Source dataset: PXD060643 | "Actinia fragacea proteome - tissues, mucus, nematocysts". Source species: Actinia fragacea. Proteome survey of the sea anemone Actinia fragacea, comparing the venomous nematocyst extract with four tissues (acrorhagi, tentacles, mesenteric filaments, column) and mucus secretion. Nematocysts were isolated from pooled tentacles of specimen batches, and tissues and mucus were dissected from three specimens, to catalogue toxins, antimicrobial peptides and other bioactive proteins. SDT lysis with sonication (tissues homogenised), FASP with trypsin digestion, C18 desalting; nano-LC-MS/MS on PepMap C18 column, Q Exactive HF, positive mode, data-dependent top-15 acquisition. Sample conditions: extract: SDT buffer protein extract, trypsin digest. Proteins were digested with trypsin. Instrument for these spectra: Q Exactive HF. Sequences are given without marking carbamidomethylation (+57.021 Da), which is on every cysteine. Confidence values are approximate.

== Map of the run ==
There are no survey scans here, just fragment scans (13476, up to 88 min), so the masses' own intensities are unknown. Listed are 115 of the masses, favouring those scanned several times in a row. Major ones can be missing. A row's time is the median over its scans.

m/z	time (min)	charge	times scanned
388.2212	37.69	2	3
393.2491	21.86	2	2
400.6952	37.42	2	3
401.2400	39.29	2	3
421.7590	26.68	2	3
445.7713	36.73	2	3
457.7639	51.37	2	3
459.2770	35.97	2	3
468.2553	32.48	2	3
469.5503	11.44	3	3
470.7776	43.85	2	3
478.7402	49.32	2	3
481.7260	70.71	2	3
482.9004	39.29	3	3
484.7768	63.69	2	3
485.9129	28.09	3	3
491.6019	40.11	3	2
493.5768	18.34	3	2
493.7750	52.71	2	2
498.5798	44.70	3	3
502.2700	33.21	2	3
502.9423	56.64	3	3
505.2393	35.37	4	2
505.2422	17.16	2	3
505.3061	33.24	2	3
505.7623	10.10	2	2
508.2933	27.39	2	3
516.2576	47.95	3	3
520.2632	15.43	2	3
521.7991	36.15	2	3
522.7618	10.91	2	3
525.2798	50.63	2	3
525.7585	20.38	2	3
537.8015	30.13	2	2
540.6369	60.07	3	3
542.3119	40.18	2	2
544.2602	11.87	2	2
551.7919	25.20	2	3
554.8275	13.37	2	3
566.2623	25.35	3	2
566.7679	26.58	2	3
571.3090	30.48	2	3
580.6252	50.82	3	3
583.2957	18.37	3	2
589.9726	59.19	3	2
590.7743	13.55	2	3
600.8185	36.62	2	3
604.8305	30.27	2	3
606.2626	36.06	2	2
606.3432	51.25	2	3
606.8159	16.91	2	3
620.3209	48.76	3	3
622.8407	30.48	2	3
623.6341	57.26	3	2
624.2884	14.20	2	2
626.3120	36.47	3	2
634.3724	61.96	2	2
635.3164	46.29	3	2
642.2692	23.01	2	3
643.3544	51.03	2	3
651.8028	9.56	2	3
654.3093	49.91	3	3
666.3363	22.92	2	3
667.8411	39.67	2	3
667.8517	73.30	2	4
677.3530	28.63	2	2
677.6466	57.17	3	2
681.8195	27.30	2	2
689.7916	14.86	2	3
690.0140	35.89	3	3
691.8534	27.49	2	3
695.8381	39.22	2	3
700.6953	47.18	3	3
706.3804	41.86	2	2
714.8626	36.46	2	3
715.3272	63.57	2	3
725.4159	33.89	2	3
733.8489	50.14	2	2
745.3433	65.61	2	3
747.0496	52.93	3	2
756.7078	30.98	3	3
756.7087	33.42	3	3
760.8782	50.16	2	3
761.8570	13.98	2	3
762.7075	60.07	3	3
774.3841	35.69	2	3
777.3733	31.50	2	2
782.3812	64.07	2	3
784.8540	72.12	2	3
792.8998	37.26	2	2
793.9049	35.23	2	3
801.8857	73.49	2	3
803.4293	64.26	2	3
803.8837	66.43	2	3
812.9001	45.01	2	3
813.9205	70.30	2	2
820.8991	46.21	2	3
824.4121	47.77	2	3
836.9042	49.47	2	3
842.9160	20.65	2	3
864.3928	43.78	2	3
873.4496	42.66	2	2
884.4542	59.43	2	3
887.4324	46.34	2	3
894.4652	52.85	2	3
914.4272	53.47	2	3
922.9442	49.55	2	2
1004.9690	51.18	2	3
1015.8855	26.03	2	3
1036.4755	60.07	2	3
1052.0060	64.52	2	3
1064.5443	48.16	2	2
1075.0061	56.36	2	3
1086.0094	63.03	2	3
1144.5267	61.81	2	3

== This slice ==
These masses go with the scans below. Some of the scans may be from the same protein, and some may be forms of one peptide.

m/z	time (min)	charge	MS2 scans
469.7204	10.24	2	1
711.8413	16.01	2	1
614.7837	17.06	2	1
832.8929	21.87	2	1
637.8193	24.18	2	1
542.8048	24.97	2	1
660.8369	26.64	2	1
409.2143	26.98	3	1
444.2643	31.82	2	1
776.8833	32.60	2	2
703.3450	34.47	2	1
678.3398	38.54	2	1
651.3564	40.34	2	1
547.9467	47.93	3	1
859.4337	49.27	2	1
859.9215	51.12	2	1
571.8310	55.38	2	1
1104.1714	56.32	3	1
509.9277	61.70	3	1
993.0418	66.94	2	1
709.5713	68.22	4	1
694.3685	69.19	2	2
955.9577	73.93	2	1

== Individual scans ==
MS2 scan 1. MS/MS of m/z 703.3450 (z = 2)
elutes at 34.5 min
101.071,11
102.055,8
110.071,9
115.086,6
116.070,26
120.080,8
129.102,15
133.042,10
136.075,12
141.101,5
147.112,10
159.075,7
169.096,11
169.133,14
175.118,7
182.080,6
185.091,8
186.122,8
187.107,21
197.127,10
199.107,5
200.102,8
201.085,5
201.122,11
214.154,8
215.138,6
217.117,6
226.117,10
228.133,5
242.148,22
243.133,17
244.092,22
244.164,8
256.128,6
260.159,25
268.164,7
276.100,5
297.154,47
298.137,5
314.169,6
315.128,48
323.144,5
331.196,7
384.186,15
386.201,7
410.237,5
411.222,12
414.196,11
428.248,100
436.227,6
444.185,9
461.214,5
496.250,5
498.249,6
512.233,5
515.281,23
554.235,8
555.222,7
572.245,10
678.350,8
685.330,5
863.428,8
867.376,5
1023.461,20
Fragment matches: 116.070 [y1+ +P], 187.107 [y2+ +A], 323.144 [b3+ +GQH], 436.227 [b4+ +L], 678.350 [b6+ +LE], 863.428 [b8+ +GQ], 1023.461 [b9+ +C], 512.233 [b9++], 169.096 [y2-H2O+], 268.164 [y3-H2O+], 101.071 [imm Q], 102.055 [imm E], 110.071 [imm H], 133.042 [imm C(cam)]
Likeliest peptide: GQHLLEGQCPVAP
ID confidence: probable
Protein: Trefoil factor 2-like (LOC116305200, A0A6P8IY78, Actinia tenebrosa)

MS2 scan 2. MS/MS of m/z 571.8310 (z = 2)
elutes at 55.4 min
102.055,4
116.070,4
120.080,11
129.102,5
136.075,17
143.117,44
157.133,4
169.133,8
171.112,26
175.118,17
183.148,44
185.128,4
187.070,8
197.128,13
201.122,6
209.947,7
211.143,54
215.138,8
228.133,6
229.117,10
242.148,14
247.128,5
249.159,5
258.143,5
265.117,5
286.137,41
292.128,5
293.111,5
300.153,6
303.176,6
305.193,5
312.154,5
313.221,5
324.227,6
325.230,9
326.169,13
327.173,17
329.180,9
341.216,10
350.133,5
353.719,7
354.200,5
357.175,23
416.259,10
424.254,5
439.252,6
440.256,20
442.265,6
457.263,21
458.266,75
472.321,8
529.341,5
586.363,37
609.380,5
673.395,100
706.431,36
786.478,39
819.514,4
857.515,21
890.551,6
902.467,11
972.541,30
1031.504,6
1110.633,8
Fragment matches: 175.118 [y1+ +R], 303.176 [y2+ +Q], 416.259 [y3+ +I], 529.341 [y4+ +I], 586.363 [y5+ +G], 673.395 [y6+ +S], 786.478 [y7+ +L], 857.515 [y8+ +A], 972.541 [y9+ +D], 171.112 [b2+ +GL], 286.137 [b3+ +D], 357.175 [b4+ +A], 143.117 [a2+], 258.143 [a3+], 329.180 [a4+], 157.133 [internal AL-CO], 185.128 [internal AL], 187.070 [internal DA], 201.122 [internal LS], 229.117 [internal LD], 242.148 [internal IQ], 300.153 [internal LDA]
Likeliest peptide: GLDALSGIIQR
ID confidence: confident
Protein: Syntaxin-8-like isoform X1 (LOC116307454, A0A6P8J6R0, Actinia tenebrosa)

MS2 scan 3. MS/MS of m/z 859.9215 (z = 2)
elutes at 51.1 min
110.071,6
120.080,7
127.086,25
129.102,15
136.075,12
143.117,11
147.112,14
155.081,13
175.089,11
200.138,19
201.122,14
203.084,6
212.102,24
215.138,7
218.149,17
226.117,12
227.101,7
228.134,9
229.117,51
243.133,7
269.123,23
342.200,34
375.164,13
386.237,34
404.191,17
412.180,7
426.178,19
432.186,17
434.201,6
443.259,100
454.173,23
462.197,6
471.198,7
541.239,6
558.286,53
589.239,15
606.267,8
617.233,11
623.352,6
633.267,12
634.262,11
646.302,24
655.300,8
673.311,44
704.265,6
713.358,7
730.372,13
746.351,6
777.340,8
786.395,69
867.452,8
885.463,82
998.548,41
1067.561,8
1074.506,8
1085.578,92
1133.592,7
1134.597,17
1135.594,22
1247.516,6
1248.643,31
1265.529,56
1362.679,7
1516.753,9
Fragment matches: 147.112 [y1+ +K], 218.149 [y2+ +A], 386.237 [y4+ +PA], 443.259 [y5+ +G], 558.286 [y6+ +N(deam)], 673.311 [y7+ +D], 786.395 [y8+ +L], 885.463 [y9+ +V], 998.548 [y10+ +I], 1085.578 [y11+ +S], 1248.643 [y12+ +Y], 1362.679 [y13+ +N], 730.372 [y14++ +P], 1516.753 [y15+ +G], 203.084 [b2+ +AM], 471.198 [b5+ +GPN], 634.262 [b6+ +Y], 129.102 [y1-H2O+], 200.138 [y2-H2O+], 201.122 [y2-NH3+], 655.300 [y7-H2O+], 867.452 [y9-H2O+], 1067.561 [y11-H2O+], 454.173 [b5-NH3+], 617.233 [b6-NH3+], 704.265 [b7-NH3+], 175.089 [a2+], 606.267 [a6+], 127.086 [internal GP-CO], 155.081 [internal GP], 212.102 [internal PN], 226.117 [internal GPA], 229.117 [internal LD], 269.123 [internal GPN], 375.164 [internal PNY], 432.186 [internal GPNY], 462.197 [internal PNYS], 136.075 [imm Y]
Likeliest peptide: AMGPNYSIVLDN(deam)GPAAK
ID confidence: confident
Protein: Aminopeptidase W07G4.4 (LOC116302420, A0A6P8IMG4, Actinia tenebrosa)

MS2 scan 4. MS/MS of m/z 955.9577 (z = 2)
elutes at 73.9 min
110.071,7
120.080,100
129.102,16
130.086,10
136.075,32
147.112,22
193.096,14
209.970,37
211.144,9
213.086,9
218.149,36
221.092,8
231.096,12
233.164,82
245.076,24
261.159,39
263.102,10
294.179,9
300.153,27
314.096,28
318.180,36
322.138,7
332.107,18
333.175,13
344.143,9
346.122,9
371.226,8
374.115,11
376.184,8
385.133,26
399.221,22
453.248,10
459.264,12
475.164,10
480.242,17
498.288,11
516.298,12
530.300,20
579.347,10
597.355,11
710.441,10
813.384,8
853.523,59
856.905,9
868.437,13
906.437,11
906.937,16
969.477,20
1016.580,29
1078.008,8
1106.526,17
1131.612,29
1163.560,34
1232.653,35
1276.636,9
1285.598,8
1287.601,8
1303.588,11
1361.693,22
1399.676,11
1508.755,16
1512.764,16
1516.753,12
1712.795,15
Fragment matches: 459.264 [y4+], 530.300 [y5+ +A], 853.523 [y8+ +PLL], 1016.580 [y9+ +Y], 1131.612 [y10+ +D], 1232.653 [y11+ +T], 1361.693 [y12+ +E], 1508.755 [y13+ +F], 245.076 [b2+ +DE], 332.107 [b3+ +S], 314.096 [b3-H2O+], 385.133 [b4-H2O+], 346.122 [internal ETD], 120.080 [imm F], 136.075 [imm Y]
Likeliest peptide: DESAFETDYPLLAAVNR
ID confidence: confident
Protein: Aminopeptidase W07G4.4 (LOC116302420, A0A6P8IMG4, Actinia tenebrosa)

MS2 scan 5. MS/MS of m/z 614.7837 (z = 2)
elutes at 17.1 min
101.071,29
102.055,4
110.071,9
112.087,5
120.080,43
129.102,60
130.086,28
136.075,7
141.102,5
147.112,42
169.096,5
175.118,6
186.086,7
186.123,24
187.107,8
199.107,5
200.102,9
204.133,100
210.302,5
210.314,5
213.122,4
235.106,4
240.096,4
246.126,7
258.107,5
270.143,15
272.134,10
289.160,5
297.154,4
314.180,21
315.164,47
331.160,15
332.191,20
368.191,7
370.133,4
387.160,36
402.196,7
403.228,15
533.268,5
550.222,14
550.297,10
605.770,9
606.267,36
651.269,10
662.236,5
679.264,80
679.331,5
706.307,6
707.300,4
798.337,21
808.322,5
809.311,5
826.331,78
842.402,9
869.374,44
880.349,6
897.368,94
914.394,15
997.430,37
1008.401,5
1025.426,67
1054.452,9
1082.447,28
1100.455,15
Fragment matches: 147.112 [y1+ +K], 204.133 [y2+ +G], 332.191 [y3+ +Q], 403.228 [y4+ +A], 550.297 [y5+ +F], 679.331 [y6+ +E], 842.402 [y7+ +Y], 272.134 [b2+ +RD], 387.160 [b3+ +D], 550.222 [b4+ +Y], 679.264 [b5+ +E], 826.331 [b6+ +F], 897.368 [b7+ +A], 1025.426 [b8+ +Q], 1082.447 [b9+ +G], 129.102 [y1-H2O+], 130.086 [y1-NH3+], 186.123 [y2-H2O+], 187.107 [y2-NH3+], 314.180 [y3-H2O+], 315.164 [y3-NH3+], 533.268 [y5-NH3+], 370.133 [b3-NH3+], 662.236 [b5-NH3+], 808.322 [b6-H2O+], 809.311 [b6-NH3+], 880.349 [b7-NH3+], 1008.401 [b8-NH3+], 651.269 [a5+], 798.337 [a6+], 869.374 [a7+], 997.430 [a8+], 1054.452 [a9+], 605.770 [prec-H2O++], 606.267 [prec-NH3++], 186.086 [internal QG], 200.102 [internal AQ], 101.071 [imm Q], 102.055 [imm E], 112.087 [imm R-NH3], 120.080 [imm F], 136.075 [imm Y]
Likeliest peptide: RDDYEFAQGK
ID confidence: confident
Protein: Aminopeptidase W07G4.4 (LOC116302420, A0A6P8IMG4, Actinia tenebrosa)

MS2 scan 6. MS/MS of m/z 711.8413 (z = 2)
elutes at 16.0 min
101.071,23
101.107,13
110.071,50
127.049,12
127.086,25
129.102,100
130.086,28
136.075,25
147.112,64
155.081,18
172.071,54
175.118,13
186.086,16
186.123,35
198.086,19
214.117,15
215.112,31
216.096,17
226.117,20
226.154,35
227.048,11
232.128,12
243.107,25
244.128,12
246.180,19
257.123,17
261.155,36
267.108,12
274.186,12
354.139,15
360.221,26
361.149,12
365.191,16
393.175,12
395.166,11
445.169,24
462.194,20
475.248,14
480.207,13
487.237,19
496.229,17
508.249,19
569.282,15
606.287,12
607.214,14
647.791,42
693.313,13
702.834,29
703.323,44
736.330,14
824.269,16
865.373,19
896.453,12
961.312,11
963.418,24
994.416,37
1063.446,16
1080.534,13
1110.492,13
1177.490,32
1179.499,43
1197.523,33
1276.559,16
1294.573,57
Fragment matches: 147.112 [y1+ +K], 246.180 [y2+ +V], 360.221 [y3+ +N], 963.418 [y8+], 1110.492 [y9+ +F], 1197.523 [y10+ +S], 1294.573 [y11+ +P], 647.791 [y11++], 226.154 [b2+ +KP], 1063.446 [b9+], 1177.490 [b10+ +N], 1276.559 [b11+ +V], 129.102 [y1-H2O+], 130.086 [y1-NH3+], 1179.499 [y10-H2O+], 101.107 [a1+], 702.834 [prec-H2O++], 703.323 [prec-NH3++]
Likeliest peptide: KPSFTEDEENVK
ID confidence: confident
Protein: WASH complex subunit 2-like (LOC116293910, A0A6P8HXF4, Actinia tenebrosa)

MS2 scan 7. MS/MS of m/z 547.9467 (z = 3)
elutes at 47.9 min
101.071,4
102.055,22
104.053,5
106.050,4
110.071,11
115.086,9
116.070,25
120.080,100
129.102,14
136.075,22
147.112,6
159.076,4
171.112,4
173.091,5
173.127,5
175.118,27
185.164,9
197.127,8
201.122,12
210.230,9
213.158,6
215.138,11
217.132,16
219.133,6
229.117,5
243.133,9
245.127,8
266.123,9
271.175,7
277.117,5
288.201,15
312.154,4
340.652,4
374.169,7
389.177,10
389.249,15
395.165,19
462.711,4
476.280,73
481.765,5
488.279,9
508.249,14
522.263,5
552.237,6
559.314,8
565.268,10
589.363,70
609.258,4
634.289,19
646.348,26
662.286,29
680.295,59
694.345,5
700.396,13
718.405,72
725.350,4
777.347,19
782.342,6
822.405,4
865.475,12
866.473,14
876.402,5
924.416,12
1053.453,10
Fragment matches: 175.118 [y1+ +R], 288.201 [y2+ +I], 389.249 [y3+ +T], 476.280 [y4+ +S], 589.363 [y5+ +I], 718.405 [y6+ +E], 865.475 [y7+ +F], 481.765 [y8++ +P], 266.123 [b3+ +AGH], 395.165 [b4+ +E], 508.249 [b5+ +I], 565.268 [b6+ +G], 680.295 [b7+ +D], 340.652 [b7++], 777.347 [b8+ +P], 389.177 [b8++], 924.416 [b9+ +F], 462.711 [b9++], 1053.453 [b10+ +E], 271.175 [y2-NH3+], 700.396 [y6-H2O+], 662.286 [b7-H2O+], 725.350 [b14-H2O++], 101.071 [a2+], 171.112 [internal IG], 173.127 [internal IS-CO], 197.127 [internal TI-H2O], 201.122 [internal IS], 215.138 [internal TI], 217.132 [internal PF-CO], 243.133 [internal EI], 245.127 [internal PF], 277.117 [internal FE], 374.169 [internal PFE], 102.055 [imm E], 110.071 [imm H], 120.080 [imm F]
Likeliest peptide: AGHEIGDPFEISTIR
ID confidence: confident
Protein: Aminopeptidase W07G4.4 (LOC116302420, A0A6P8IMG4, Actinia tenebrosa)

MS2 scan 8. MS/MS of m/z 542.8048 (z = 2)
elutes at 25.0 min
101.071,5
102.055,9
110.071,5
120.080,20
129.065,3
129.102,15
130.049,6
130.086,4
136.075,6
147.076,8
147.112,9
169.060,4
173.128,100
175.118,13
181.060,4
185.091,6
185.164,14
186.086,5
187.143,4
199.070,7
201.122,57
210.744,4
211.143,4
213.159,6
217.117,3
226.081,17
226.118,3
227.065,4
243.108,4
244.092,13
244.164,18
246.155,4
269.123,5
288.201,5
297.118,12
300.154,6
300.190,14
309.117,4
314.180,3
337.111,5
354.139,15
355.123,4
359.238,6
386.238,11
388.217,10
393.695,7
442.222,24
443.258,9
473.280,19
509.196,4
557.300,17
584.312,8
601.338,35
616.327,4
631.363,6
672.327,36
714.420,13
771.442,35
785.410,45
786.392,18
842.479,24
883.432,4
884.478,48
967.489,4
Relative to scan 3, this peptide measures about 634.23 Da lighter. Shared peaks include scan 3's y1+, y4+ and y5+.
Fragment matches: 147.112 [y1+ +K], 386.238 [y4+ +PAA], 443.258 [y5+ +G], 557.300 [y6+ +N], 672.327 [y7+ +D], 785.410 [y8+ +L], 884.478 [y9+ +V], 201.122 [b2+ +SI], 300.190 [b3+ +V], 129.102 [y1-H2O+], 130.086 [y1-NH3+], 173.128 [a2+], 185.164 [internal IV-CO], 213.159 [internal IV], 226.118 [internal GPA], 269.123 [internal NGP]
Likeliest peptide: SIVLDNGPAAK
ID confidence: confident
Protein: Aminopeptidase W07G4.4 (LOC116302420, A0A6P8IMG4, Actinia tenebrosa)

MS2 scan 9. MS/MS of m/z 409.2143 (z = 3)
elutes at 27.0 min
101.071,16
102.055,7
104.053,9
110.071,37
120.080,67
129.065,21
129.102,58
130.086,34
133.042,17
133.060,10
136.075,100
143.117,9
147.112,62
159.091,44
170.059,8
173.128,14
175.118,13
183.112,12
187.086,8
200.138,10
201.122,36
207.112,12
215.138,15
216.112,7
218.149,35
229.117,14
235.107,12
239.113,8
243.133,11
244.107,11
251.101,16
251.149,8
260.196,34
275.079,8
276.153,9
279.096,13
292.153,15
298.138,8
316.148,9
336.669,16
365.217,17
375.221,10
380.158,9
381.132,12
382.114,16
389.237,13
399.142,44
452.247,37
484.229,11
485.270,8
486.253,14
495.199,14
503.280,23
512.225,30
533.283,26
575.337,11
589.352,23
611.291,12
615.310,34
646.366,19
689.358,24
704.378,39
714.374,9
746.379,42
Fragment matches: none made
Likeliest peptide: no peptide assigned

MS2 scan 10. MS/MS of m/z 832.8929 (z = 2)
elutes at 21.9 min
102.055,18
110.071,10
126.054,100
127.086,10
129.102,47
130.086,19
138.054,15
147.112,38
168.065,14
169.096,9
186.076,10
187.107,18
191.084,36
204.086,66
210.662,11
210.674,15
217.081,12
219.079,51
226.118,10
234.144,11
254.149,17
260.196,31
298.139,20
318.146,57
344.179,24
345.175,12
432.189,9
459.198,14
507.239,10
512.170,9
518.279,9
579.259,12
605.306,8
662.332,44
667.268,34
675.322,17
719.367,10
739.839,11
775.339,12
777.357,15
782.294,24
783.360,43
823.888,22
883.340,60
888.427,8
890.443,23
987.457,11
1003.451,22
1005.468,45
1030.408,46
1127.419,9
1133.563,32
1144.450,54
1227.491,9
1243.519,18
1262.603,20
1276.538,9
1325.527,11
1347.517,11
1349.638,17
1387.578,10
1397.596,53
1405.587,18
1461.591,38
Fragment matches: 147.112 [y1+ +K], 260.196 [y2+ +L], 518.279 [y4+ +EE], 605.306 [y5+ +S], 662.332 [y6+ +G], 777.357 [y7+ +D], 890.443 [y8+ +L], 1005.468 [y9+ +D], 1133.563 [y10+ +K], 1262.603 [y11+ +E], 1349.638 [y12+ +S], 675.322 [y12++], 739.839 [y13++ +E], 783.360 [y14++ +S], 187.107 [b2+ +VS], 775.339 [b7+], 888.427 [b8+ +L], 1003.451 [b9+ +D], 1276.538 [b12+ +GSE], 1405.587 [b13+ +E], 129.102 [y1-H2O+], 130.086 [y1-NH3+], 987.457 [y9-H2O+], 169.096 [b2-H2O+], 298.139 [b3-H2O+], 1387.578 [b13-H2O+], 823.888 [prec-H2O++], 345.175 [internal SEK], 102.055 [imm E]
Likeliest peptide: VSESEKDLDGSEELK
ID confidence: confident
Protein: Tubulin-specific chaperone A (LOC116307163, A0A6P8J110, Actinia tenebrosa)

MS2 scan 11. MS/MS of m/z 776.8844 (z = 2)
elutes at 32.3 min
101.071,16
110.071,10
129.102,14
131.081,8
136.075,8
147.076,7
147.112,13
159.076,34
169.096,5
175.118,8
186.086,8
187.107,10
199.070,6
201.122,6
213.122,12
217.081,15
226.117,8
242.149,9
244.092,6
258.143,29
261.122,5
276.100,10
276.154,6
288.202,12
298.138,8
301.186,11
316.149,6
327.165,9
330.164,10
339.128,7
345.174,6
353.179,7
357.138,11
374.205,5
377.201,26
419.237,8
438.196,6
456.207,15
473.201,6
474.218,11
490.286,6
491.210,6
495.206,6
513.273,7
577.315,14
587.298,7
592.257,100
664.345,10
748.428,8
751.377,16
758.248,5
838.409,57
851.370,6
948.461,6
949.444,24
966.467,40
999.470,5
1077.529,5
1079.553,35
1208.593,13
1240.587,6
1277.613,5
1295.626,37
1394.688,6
Fragment matches: 147.112 [y1+ +K], 276.154 [y2+ +E], 377.201 [y3+ +T], 490.286 [y4+ +I], 577.315 [y5+ +S], 664.345 [y6+ +S], 751.377 [y7+ +S], 838.409 [y8+ +S], 966.467 [y9+ +Q], 1079.553 [y10+ +L], 1208.593 [y11+ +E], 1295.626 [y12+ +S], 1394.688 [y13+ +V], 159.076 [b2+ +SA], 258.143 [b3+ +V], 345.174 [b4+ +S], 474.218 [b5+ +E], 587.298 [b6+ +L], 1277.613 [b13+], 129.102 [y1-H2O+], 948.461 [y9-H2O+], 949.444 [y9-NH3+], 327.165 [b4-H2O+], 456.207 [b5-H2O+], 131.081 [a2+], 169.096 [internal VS-H2O], 187.107 [internal VS], 199.070 [internal SE-H2O], 201.122 [internal SI], 217.081 [internal SE], 242.149 [internal LQ], 298.138 [internal VSE-H2O], 316.149 [internal VSE], 330.164 [internal SEL], 101.071 [imm Q]
Likeliest peptide: SAVSELQSSSSITEK
ID confidence: probable
Protein: PSME3-interacting protein-like isoform X1 (LOC116296597, A0A6P8HYM3, Actinia tenebrosa)

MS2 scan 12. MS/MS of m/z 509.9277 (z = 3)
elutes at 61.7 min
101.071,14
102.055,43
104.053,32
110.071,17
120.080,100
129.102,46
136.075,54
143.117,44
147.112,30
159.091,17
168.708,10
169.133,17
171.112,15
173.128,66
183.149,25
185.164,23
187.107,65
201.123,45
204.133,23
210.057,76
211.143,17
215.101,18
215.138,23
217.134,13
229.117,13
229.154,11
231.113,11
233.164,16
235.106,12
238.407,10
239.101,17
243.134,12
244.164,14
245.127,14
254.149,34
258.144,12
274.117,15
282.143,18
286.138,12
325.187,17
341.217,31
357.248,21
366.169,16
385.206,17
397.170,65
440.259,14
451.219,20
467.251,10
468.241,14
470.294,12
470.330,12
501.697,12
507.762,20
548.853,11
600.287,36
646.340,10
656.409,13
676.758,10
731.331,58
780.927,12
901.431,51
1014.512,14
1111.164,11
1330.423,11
Fragment matches: 147.112 [y1+ +K], 204.133 [y2+ +G], 440.259 [y4+ +HV], 600.287 [y5+ +C], 731.331 [y6+ +M], 366.169 [y6++], 901.431 [y8+ +GI], 451.219 [y8++], 1014.512 [y9+ +L], 507.762 [y9++], 129.102 [y1-H2O+], 187.107 [y2-NH3+], 282.143 [b3-H2O+], 397.170 [b4-H2O+], 102.055 [a1+], 286.138 [internal GID], 385.206 [internal GIDV], 104.053 [imm M], 110.071 [imm H]
Likeliest peptide: EGIDVLGIMCHVGK
ID confidence: confident
Protein: Dehydrogenase/reductase SDR family member 4-like (LOC116300110, A0A6P8I9N7, Actinia tenebrosa)

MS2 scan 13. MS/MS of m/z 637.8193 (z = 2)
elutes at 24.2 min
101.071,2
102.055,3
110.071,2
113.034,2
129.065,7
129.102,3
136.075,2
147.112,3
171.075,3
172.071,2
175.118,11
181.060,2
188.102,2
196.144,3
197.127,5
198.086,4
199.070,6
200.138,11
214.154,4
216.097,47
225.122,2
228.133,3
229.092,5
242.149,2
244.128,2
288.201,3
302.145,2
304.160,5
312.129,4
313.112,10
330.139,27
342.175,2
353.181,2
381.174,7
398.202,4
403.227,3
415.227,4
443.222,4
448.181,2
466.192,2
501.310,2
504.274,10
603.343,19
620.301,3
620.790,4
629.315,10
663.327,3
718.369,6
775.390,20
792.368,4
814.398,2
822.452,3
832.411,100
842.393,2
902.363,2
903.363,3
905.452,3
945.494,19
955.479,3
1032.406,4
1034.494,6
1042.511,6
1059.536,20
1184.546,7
Fragment matches: 175.118 [y1+ +R], 304.160 [y2+ +E], 403.227 [y3+ +V], 504.274 [y4+ +T], 603.343 [y5+ +V], 718.369 [y6+ +D], 775.390 [y7+ +G], 832.411 [y8+ +G], 945.494 [y9+ +L], 1059.536 [y10+ +N], 216.097 [b2+ +TN], 330.139 [b3+ +N], 443.222 [b4+ +L], 814.398 [y8-H2O+], 1042.511 [y10-NH3+], 198.086 [b2-H2O+], 199.070 [b2-NH3+], 312.129 [b3-H2O+], 313.112 [b3-NH3+], 188.102 [a2+], 302.145 [a3+], 415.227 [a4+], 200.138 [internal NL-CO], 228.133 [internal NL], 229.092 [internal NN], 342.175 [internal NNL], 102.055 [imm E]
Likeliest peptide: TNNLGGDVTVER
ID confidence: confident
Protein: Large ribosomal subunit protein eL22 (LOC116301760, A0A6P8IIW2, Actinia tenebrosa)

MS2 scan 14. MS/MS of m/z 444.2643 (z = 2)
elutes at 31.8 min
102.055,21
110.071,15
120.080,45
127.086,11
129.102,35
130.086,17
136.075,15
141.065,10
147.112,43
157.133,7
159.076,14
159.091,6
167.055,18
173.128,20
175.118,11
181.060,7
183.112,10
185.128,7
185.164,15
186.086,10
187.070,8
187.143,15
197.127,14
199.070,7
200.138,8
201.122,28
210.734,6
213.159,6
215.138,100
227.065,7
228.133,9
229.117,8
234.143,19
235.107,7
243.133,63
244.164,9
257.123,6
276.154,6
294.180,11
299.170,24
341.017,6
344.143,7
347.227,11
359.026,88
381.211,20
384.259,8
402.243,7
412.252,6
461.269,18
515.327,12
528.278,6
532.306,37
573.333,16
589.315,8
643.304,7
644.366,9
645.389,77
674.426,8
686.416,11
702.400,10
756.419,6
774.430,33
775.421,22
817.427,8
Fragment matches: 147.112 [y1+ +K], 234.143 [y2+ +S], 347.227 [y3+ +L], 461.269 [y4+ +N], 532.306 [y5+ +A], 645.389 [y6+ +I], 774.430 [y7+ +E], 243.133 [b2+ +LE], 129.102 [y1-H2O+], 130.086 [y1-NH3+], 756.419 [y7-H2O+], 215.138 [a2+], 299.170 [internal IAN], 412.252 [internal IANL], 102.055 [imm E]
Likeliest peptide: LEIANLSK
ID confidence: confident
Protein: Cilia- and flagella-associated protein 58-like (LOC116308428, A0A6P8J4W9, Actinia tenebrosa)

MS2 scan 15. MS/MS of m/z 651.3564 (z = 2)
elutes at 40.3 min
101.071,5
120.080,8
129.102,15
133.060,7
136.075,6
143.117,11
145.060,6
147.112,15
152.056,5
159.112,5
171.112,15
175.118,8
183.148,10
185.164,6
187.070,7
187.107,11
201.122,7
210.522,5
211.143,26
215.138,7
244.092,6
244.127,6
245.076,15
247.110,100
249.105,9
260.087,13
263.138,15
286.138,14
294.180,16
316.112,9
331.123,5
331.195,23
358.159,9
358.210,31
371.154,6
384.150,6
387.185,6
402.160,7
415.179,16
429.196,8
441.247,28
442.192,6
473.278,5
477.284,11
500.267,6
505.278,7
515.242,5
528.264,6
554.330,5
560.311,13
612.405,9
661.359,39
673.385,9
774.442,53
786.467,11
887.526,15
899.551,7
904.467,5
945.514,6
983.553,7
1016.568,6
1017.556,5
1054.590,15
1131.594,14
Fragment matches: 175.118 [y1+ +R], 473.278 [y5+], 560.311 [y6+ +S], 661.359 [y7+ +T], 774.442 [y8+ +I], 887.526 [y9+ +I], 1016.568 [y10+ +E], 1131.594 [y11+ +D], 171.112 [b2+ +VA], 286.138 [b3+ +D], 415.179 [b4+ +E], 528.264 [b5+ +I], 143.117 [a2+], 387.185 [a4+], 500.267 [a5+], 316.112 [internal ADE], 358.159 [internal DEI], 429.196 [internal ADEI]
Likeliest peptide: VADEIITSAAGVR
ID confidence: confident
Protein: Aminopeptidase W07G4.4 (LOC116302420, A0A6P8IMG4, Actinia tenebrosa)

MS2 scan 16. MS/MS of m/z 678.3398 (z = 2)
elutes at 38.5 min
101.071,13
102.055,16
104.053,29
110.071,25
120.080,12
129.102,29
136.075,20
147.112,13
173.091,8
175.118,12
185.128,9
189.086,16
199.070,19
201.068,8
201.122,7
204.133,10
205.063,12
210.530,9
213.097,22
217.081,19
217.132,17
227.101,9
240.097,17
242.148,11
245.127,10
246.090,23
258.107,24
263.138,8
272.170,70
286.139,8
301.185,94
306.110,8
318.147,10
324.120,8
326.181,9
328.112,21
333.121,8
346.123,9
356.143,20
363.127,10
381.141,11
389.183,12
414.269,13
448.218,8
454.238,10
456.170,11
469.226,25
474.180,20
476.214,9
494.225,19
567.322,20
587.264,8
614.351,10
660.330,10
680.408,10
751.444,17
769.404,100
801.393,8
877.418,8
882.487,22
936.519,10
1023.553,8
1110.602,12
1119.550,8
Fragment matches: 147.112 [y1+ +K], 204.133 [y2+ +G], 301.185 [y3+ +P], 414.269 [y4+ +L], 769.404 [y7+ +PEE], 882.487 [y8+ +I], 217.081 [b2+ +DT], 346.123 [b3+ +E], 474.180 [b4+ +Q], 587.264 [b5+ +I], 129.102 [y1-H2O+], 199.070 [b2-H2O+], 328.112 [b3-H2O+], 456.170 [b4-H2O+], 189.086 [a2+], 356.143 [internal PEE], 469.226 [internal IPEE], 101.071 [imm Q], 102.055 [imm E]
Likeliest peptide: DTEQIPEELPGK
ID confidence: confident
Protein: methylmalonyl-CoA mutase (LOC116299207, A0A6P8I564, Actinia tenebrosa)

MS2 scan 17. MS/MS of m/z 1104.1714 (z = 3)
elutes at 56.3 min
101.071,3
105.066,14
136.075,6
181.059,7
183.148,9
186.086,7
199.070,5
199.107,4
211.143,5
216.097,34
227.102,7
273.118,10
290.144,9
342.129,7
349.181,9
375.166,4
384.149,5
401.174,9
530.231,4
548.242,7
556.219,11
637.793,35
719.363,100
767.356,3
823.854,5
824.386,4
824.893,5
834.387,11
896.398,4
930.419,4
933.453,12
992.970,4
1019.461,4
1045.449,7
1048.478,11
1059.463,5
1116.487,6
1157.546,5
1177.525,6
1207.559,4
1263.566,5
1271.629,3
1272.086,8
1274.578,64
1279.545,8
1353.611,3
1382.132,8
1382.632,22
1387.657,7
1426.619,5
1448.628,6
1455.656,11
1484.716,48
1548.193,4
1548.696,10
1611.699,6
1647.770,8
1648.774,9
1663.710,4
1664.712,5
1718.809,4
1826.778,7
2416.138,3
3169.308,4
Fragment matches: 349.181 [y3+ +SSR], 719.363 [y7+], 834.387 [y8+ +D], 933.453 [y9+ +V], 1048.478 [y10+ +D], 1177.525 [y11+ +E], 1274.578 [y12+ +P], 637.793 [y12++], 1387.657 [y13+ +L], 1484.716 [y14+ +P], 1647.770 [y15+ +Y], 824.386 [y15++], 1718.809 [y16+ +A], 1207.559 [y22++], 1272.086 [y23++ +E], 1353.611 [y24++ +Y], 1382.132 [y25++ +G], 1455.656 [y26++ +F], 1548.193 [y28++ +GQ], 216.097 [b2+ +SQ], 273.118 [b3+ +G], 401.174 [b4+ +Q], 548.242 [b5+ +F], 1663.710 [b15+], 1826.778 [b16+ +Y], 1263.566 [y23-NH3++], 199.070 [b2-NH3+], 384.149 [b4-NH3+], 530.231 [b5-H2O+], 823.854 [b15-NH3++], 183.148 [internal PL-CO], 186.086 [internal QG], 199.107 [internal PE-CO], 211.143 [internal PL], 227.102 [internal PE], 342.129 [internal PED], 556.219 [internal PEDVD], 101.071 [imm Q], 136.075 [imm Y], 824.893 [y15++ M+1], 1382.632 [y25++ M+1], 1548.696 [y28++ M+1], 1648.774 [y15+ M+1], 1664.712 [b15+ M+1]
Likeliest peptide: SQGQFGYETSELHQAYPLPEDVDPSSVSSR
ID confidence: confident
Protein: Protein lethal(2)essential for life-like (LOC116299494, A0A6P8I5Z7, Actinia tenebrosa)

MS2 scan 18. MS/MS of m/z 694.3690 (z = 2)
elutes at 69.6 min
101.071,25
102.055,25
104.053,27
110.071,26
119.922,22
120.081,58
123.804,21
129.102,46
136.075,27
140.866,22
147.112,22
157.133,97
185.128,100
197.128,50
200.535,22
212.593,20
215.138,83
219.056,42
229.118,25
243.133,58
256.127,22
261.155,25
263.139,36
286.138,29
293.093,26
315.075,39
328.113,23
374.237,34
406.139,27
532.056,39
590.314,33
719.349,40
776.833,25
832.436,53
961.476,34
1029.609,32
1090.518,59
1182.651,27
Fragment matches: 147.112 [y1+ +K], 261.155 [y2+ +N], 374.237 [y3+ +L], 590.314 [y5+ +SE], 719.349 [y6+ +E], 832.436 [y7+ +L], 961.476 [y8+ +E], 1090.518 [y9+ +E], 185.128 [b2+ +AL], 129.102 [y1-H2O+], 157.133 [a2+], 102.055 [imm E]
Likeliest peptide: ALLEELESELNK
ID confidence: confident
Protein: Uncharacterized protein LOC116308018 (LOC116308018, A0A6P8J2L3, Actinia tenebrosa)

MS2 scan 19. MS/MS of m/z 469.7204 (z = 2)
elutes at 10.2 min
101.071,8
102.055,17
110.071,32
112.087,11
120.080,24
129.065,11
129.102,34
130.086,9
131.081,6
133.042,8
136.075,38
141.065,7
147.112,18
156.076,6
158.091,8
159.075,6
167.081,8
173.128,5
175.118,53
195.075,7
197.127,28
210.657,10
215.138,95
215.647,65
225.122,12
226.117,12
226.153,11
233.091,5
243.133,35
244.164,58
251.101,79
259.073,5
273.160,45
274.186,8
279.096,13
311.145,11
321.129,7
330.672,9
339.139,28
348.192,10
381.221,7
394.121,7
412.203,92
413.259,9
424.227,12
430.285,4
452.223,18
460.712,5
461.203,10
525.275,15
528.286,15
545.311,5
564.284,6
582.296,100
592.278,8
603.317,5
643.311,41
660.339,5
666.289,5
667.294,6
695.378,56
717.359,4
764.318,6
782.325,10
Fragment matches: 175.118 [y1+ +R], 430.285 [y3+ +VR], 545.311 [y4+ +D], 273.160 [y4++], 660.339 [y5+ +D], 330.672 [y5++], 412.203 [y6++ +Y], 279.096 [b2+ +DY], 394.121 [b3+ +D], 764.318 [b6+ +DVR], 158.091 [y1-NH3+], 413.259 [y3-NH3+], 528.286 [y4-NH3+], 643.311 [y5-NH3+], 251.101 [a2+], 460.712 [prec-H2O++], 461.203 [prec-NH3++], 112.087 [imm R-NH3], 136.075 [imm Y]
Likeliest peptide: DYDDVRR
ID confidence: probable
Protein: Aminopeptidase W07G4.4 (LOC116302420, A0A6P8IMG4, Actinia tenebrosa)

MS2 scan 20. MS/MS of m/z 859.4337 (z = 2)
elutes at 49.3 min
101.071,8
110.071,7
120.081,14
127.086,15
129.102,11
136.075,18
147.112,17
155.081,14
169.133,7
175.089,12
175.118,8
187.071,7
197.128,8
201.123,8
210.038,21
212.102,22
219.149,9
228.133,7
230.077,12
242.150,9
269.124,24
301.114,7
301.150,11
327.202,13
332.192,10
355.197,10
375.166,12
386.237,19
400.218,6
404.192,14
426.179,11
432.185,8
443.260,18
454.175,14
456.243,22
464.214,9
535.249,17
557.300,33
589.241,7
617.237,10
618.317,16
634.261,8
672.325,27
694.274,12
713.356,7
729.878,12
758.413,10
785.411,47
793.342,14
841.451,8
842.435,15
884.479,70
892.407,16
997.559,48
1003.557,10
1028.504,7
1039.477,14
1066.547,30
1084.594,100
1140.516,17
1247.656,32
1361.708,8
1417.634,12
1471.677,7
Against scan 3, the neutral mass is about 0.98 Da lighter. Shared peaks include that scan's b6+, y1+, y4+ and y5+. Shifted by that mass: that scan's y6+ to 557.300, y7+ to 672.325, y8+ to 785.411, y9+ to 884.479, y10+ to 997.559.
Fragment matches: 147.112 [y1+ +K], 386.237 [y4+ +PAA], 443.260 [y5+ +G], 557.300 [y6+ +N], 672.325 [y7+ +D], 785.411 [y8+ +L], 884.479 [y9+ +V], 997.559 [y10+ +I], 1084.594 [y11+ +S], 1247.656 [y12+ +Y], 1361.708 [y13+ +N], 729.878 [y14++ +P], 634.261 [b6+], 129.102 [y1-H2O+], 201.123 [y2-NH3+], 454.175 [b5-NH3+], 617.237 [b6-NH3+], 175.089 [a2+], 127.086 [internal GP-CO], 155.081 [internal GP], 212.102 [internal PN], 230.077 [internal DN], 269.124 [internal GPN], 375.166 [internal PNY], 432.185 [internal GPNY], 136.075 [imm Y]
Likeliest peptide: AMGPNYSIVLDNGPAAK
ID confidence: confident
Protein: Aminopeptidase W07G4.4 (LOC116302420, A0A6P8IMG4, Actinia tenebrosa)

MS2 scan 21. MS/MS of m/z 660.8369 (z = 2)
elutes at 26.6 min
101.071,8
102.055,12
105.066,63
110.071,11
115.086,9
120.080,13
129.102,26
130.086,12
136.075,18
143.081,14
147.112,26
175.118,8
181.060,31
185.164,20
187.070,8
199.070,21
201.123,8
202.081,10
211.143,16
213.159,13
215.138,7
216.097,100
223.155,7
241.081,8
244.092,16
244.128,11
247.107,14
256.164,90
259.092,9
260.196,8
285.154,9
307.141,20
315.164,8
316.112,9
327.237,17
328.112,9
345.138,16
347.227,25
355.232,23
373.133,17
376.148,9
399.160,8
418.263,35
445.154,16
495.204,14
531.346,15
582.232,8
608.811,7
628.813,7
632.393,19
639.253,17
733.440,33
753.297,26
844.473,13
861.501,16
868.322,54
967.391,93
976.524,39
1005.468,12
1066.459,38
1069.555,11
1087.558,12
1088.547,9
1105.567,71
Fragment matches: 147.112 [y1+ +K], 260.196 [y2+ +L], 347.227 [y3+ +S], 418.263 [y4+ +A], 531.346 [y5+ +I], 632.393 [y6+ +T], 733.440 [y7+ +T], 861.501 [y8+ +Q], 976.524 [y9+ +D], 1105.567 [y10+ +E], 216.097 [b2+ +SQ], 345.138 [b3+ +E], 129.102 [y1-H2O+], 130.086 [y1-NH3+], 844.473 [y8-NH3+], 1087.558 [y10-H2O+], 1088.547 [y10-NH3+], 199.070 [b2-NH3+], 328.112 [b3-NH3+], 373.133 [internal QED], 101.071 [imm Q], 102.055 [imm E]
Likeliest peptide: SQEDQTTIASLK
ID confidence: confident
Protein: Cilia- and flagella-associated protein 58-like (LOC116308428, A0A6P8J4W9, Actinia tenebrosa)

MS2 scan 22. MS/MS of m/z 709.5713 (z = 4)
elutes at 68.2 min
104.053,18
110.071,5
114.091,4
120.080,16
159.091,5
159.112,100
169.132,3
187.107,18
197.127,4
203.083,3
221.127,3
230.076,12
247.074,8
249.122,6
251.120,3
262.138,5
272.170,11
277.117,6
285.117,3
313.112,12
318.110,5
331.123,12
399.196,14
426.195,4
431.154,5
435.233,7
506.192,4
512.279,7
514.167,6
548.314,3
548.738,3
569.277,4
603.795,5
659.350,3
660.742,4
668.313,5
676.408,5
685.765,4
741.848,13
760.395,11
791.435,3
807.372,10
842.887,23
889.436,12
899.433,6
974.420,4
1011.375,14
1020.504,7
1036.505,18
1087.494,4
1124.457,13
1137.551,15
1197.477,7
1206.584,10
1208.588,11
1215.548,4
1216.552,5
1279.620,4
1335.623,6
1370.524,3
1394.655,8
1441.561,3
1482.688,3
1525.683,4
Fragment matches: 262.138 [y2+ +DK], 399.196 [y3+ +H], 512.279 [y4+ +L], 659.350 [y5+ +F], 760.395 [y6+ +T], 889.436 [y7+ +E], 1036.505 [y8+ +F], 1137.551 [y9+ +T], 569.277 [y9++], 1208.588 [y10+ +A], 1279.620 [y11+ +A], 1394.655 [y12+ +D], 1525.683 [y13+ +M], 187.107 [b2+ +SV], 1197.477 [b11+], 159.112 [a2+], 169.132 [internal PV-CO], 197.127 [internal PV], 221.127 [internal TF-CO], 247.074 [internal MD], 249.122 [internal TF], 277.117 [internal FE], 318.110 [internal MDA], 435.233 [internal THPV], 514.167 [internal DCTH], 104.053 [imm M], 110.071 [imm H], 120.080 [imm F]
Likeliest peptide: SVDCTHPVEDGIMDAATFETFLHDK
ID confidence: confident
Protein: Large ribosomal subunit protein eL22 (LOC116301760, A0A6P8IIW2, Actinia tenebrosa)

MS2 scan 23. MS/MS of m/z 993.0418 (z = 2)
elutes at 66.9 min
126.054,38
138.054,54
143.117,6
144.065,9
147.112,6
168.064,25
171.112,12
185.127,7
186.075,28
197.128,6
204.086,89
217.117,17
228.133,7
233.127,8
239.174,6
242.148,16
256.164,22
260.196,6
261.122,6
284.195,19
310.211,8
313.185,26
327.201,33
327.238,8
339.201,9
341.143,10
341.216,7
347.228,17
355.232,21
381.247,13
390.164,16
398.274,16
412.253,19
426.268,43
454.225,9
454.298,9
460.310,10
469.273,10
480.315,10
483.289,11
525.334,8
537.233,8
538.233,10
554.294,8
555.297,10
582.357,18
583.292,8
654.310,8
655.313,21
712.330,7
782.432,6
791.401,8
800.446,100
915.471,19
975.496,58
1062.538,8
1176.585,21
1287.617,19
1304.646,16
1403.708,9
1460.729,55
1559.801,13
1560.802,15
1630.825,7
Fragment matches: 147.112 [y1+ +K], 260.196 [y2+ +L], 347.228 [y3+ +S], 460.310 [y4+ +I], 800.446 [y7+ +PNE], 915.471 [y8+ +D], 1062.538 [y9+ +F], 1176.585 [y10+ +N], 1304.646 [y11+ +Q], 1403.708 [y12+ +V], 1460.729 [y13+ +G], 1559.801 [y14+ +V], 1630.825 [y15+ +A], 171.112 [b2+ +VA], 284.195 [b3+ +L], 355.232 [b4+ +A], 426.268 [b5+ +A], 525.334 [b6+ +V], 582.357 [b7+ +G], 782.432 [y7-H2O+], 1287.617 [y11-NH3+], 143.117 [a2+], 327.238 [a4+], 398.274 [a5+], 228.133 [internal AVG], 242.148 [internal AAV], 256.164 [internal ALA], 327.201 [internal ALAA], 341.143 [internal PNE], 454.225 [internal PNEI], 1560.802 [y14+ M+1]
Likeliest peptide: VALAAVGVQNFDPNEISLK
ID confidence: confident
Protein: Protein lethal(2)essential for life-like (LOC116299494, A0A6P8I5Z7, Actinia tenebrosa)

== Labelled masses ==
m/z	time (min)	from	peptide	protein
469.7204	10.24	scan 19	DYDDVRR	Aminopeptidase W07G4.4 (A0A6P8IMG4)
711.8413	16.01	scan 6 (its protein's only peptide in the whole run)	KPSFTEDEENVK	WASH complex subunit 2-like (A0A6P8HXF4) (rests on one peptide)
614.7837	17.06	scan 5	RDDYEFAQGK	Aminopeptidase W07G4.4 (A0A6P8IMG4)
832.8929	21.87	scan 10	VSESEKDLDGSEELK	Tubulin-specific chaperone A (A0A6P8J110)
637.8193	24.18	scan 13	TNNLGGDVTVER	Large ribosomal subunit protein eL22 (A0A6P8IIW2)
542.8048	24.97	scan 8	SIVLDNGPAAK	Aminopeptidase W07G4.4 (A0A6P8IMG4)
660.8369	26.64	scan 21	SQEDQTTIASLK	Cilia- and flagella-associated protein 58-like (A0A6P8J4W9)
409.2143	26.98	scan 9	unassigned	-
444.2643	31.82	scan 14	LEIANLSK	Cilia- and flagella-associated protein 58-like (A0A6P8J4W9)
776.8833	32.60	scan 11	SAVSELQSSSSITEK	PSME3-interacting protein-like isoform X1 (A0A6P8HYM3)
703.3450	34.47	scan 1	GQHLLEGQCPVAP	Trefoil factor 2-like (A0A6P8IY78)
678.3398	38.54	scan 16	DTEQIPEELPGK	methylmalonyl-CoA mutase (A0A6P8I564)
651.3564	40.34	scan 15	VADEIITSAAGVR	Aminopeptidase W07G4.4 (A0A6P8IMG4)
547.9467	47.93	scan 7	AGHEIGDPFEISTIR	Aminopeptidase W07G4.4 (A0A6P8IMG4)
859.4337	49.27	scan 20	AMGPNYSIVLDNGPAAK	Aminopeptidase W07G4.4 (A0A6P8IMG4)
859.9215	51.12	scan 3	AMGPNYSIVLDN(deam)GPAAK	Aminopeptidase W07G4.4 (A0A6P8IMG4)
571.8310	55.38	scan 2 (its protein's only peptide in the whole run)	GLDALSGIIQR	Syntaxin-8-like isoform X1 (A0A6P8J6R0) (rests on one peptide)
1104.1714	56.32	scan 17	SQGQFGYETSELHQAYPLPEDVDPSSVSSR	Protein lethal(2)essential for life-like (A0A6P8I5Z7)
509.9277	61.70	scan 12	EGIDVLGIMCHVGK	Dehydrogenase/reductase SDR family member 4-like (A0A6P8I9N7)
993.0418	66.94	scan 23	VALAAVGVQNFDPNEISLK	Protein lethal(2)essential for life-like (A0A6P8I5Z7)
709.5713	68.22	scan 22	SVDCTHPVEDGIMDAATFETFLHDK	Large ribosomal subunit protein eL22 (A0A6P8IIW2)
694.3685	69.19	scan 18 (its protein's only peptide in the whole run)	ALLEELESELNK	Uncharacterized protein LOC116308018 (A0A6P8J2L3) (rests on one peptide)
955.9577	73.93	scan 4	DESAFETDYPLLAAVNR	Aminopeptidase W07G4.4 (A0A6P8IMG4)

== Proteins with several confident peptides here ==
- Scans 3, 4, 5, 7, 8, 15, 19 and 20: 7 peptides of Aminopeptidase W07G4.4 (LOC116302420, A0A6P8IMG4, Actinia tenebrosa). These scans cover residues 83-89, 214-230, 326-338, 384-400 and 410-434 of its 514 residues.
- Scans 13 and 22: 2 peptides of Large ribosomal subunit protein eL22 (LOC116301760, A0A6P8IIW2, Actinia tenebrosa). These scans cover residues 19-43 and 50-61 of its 126 residues.
- Scans 14 and 21: 2 peptides of Cilia- and flagella-associated protein 58-like (LOC116308428, A0A6P8J4W9, Actinia tenebrosa). These scans cover residues 88-99 and 128-135 of its 879 residues.
- Scans 17 and 23: 2 peptides of Protein lethal(2)essential for life-like (LOC116299494, A0A6P8I5Z7, Actinia tenebrosa). These scans cover residues 35-53 and 67-96 of its 220 residues.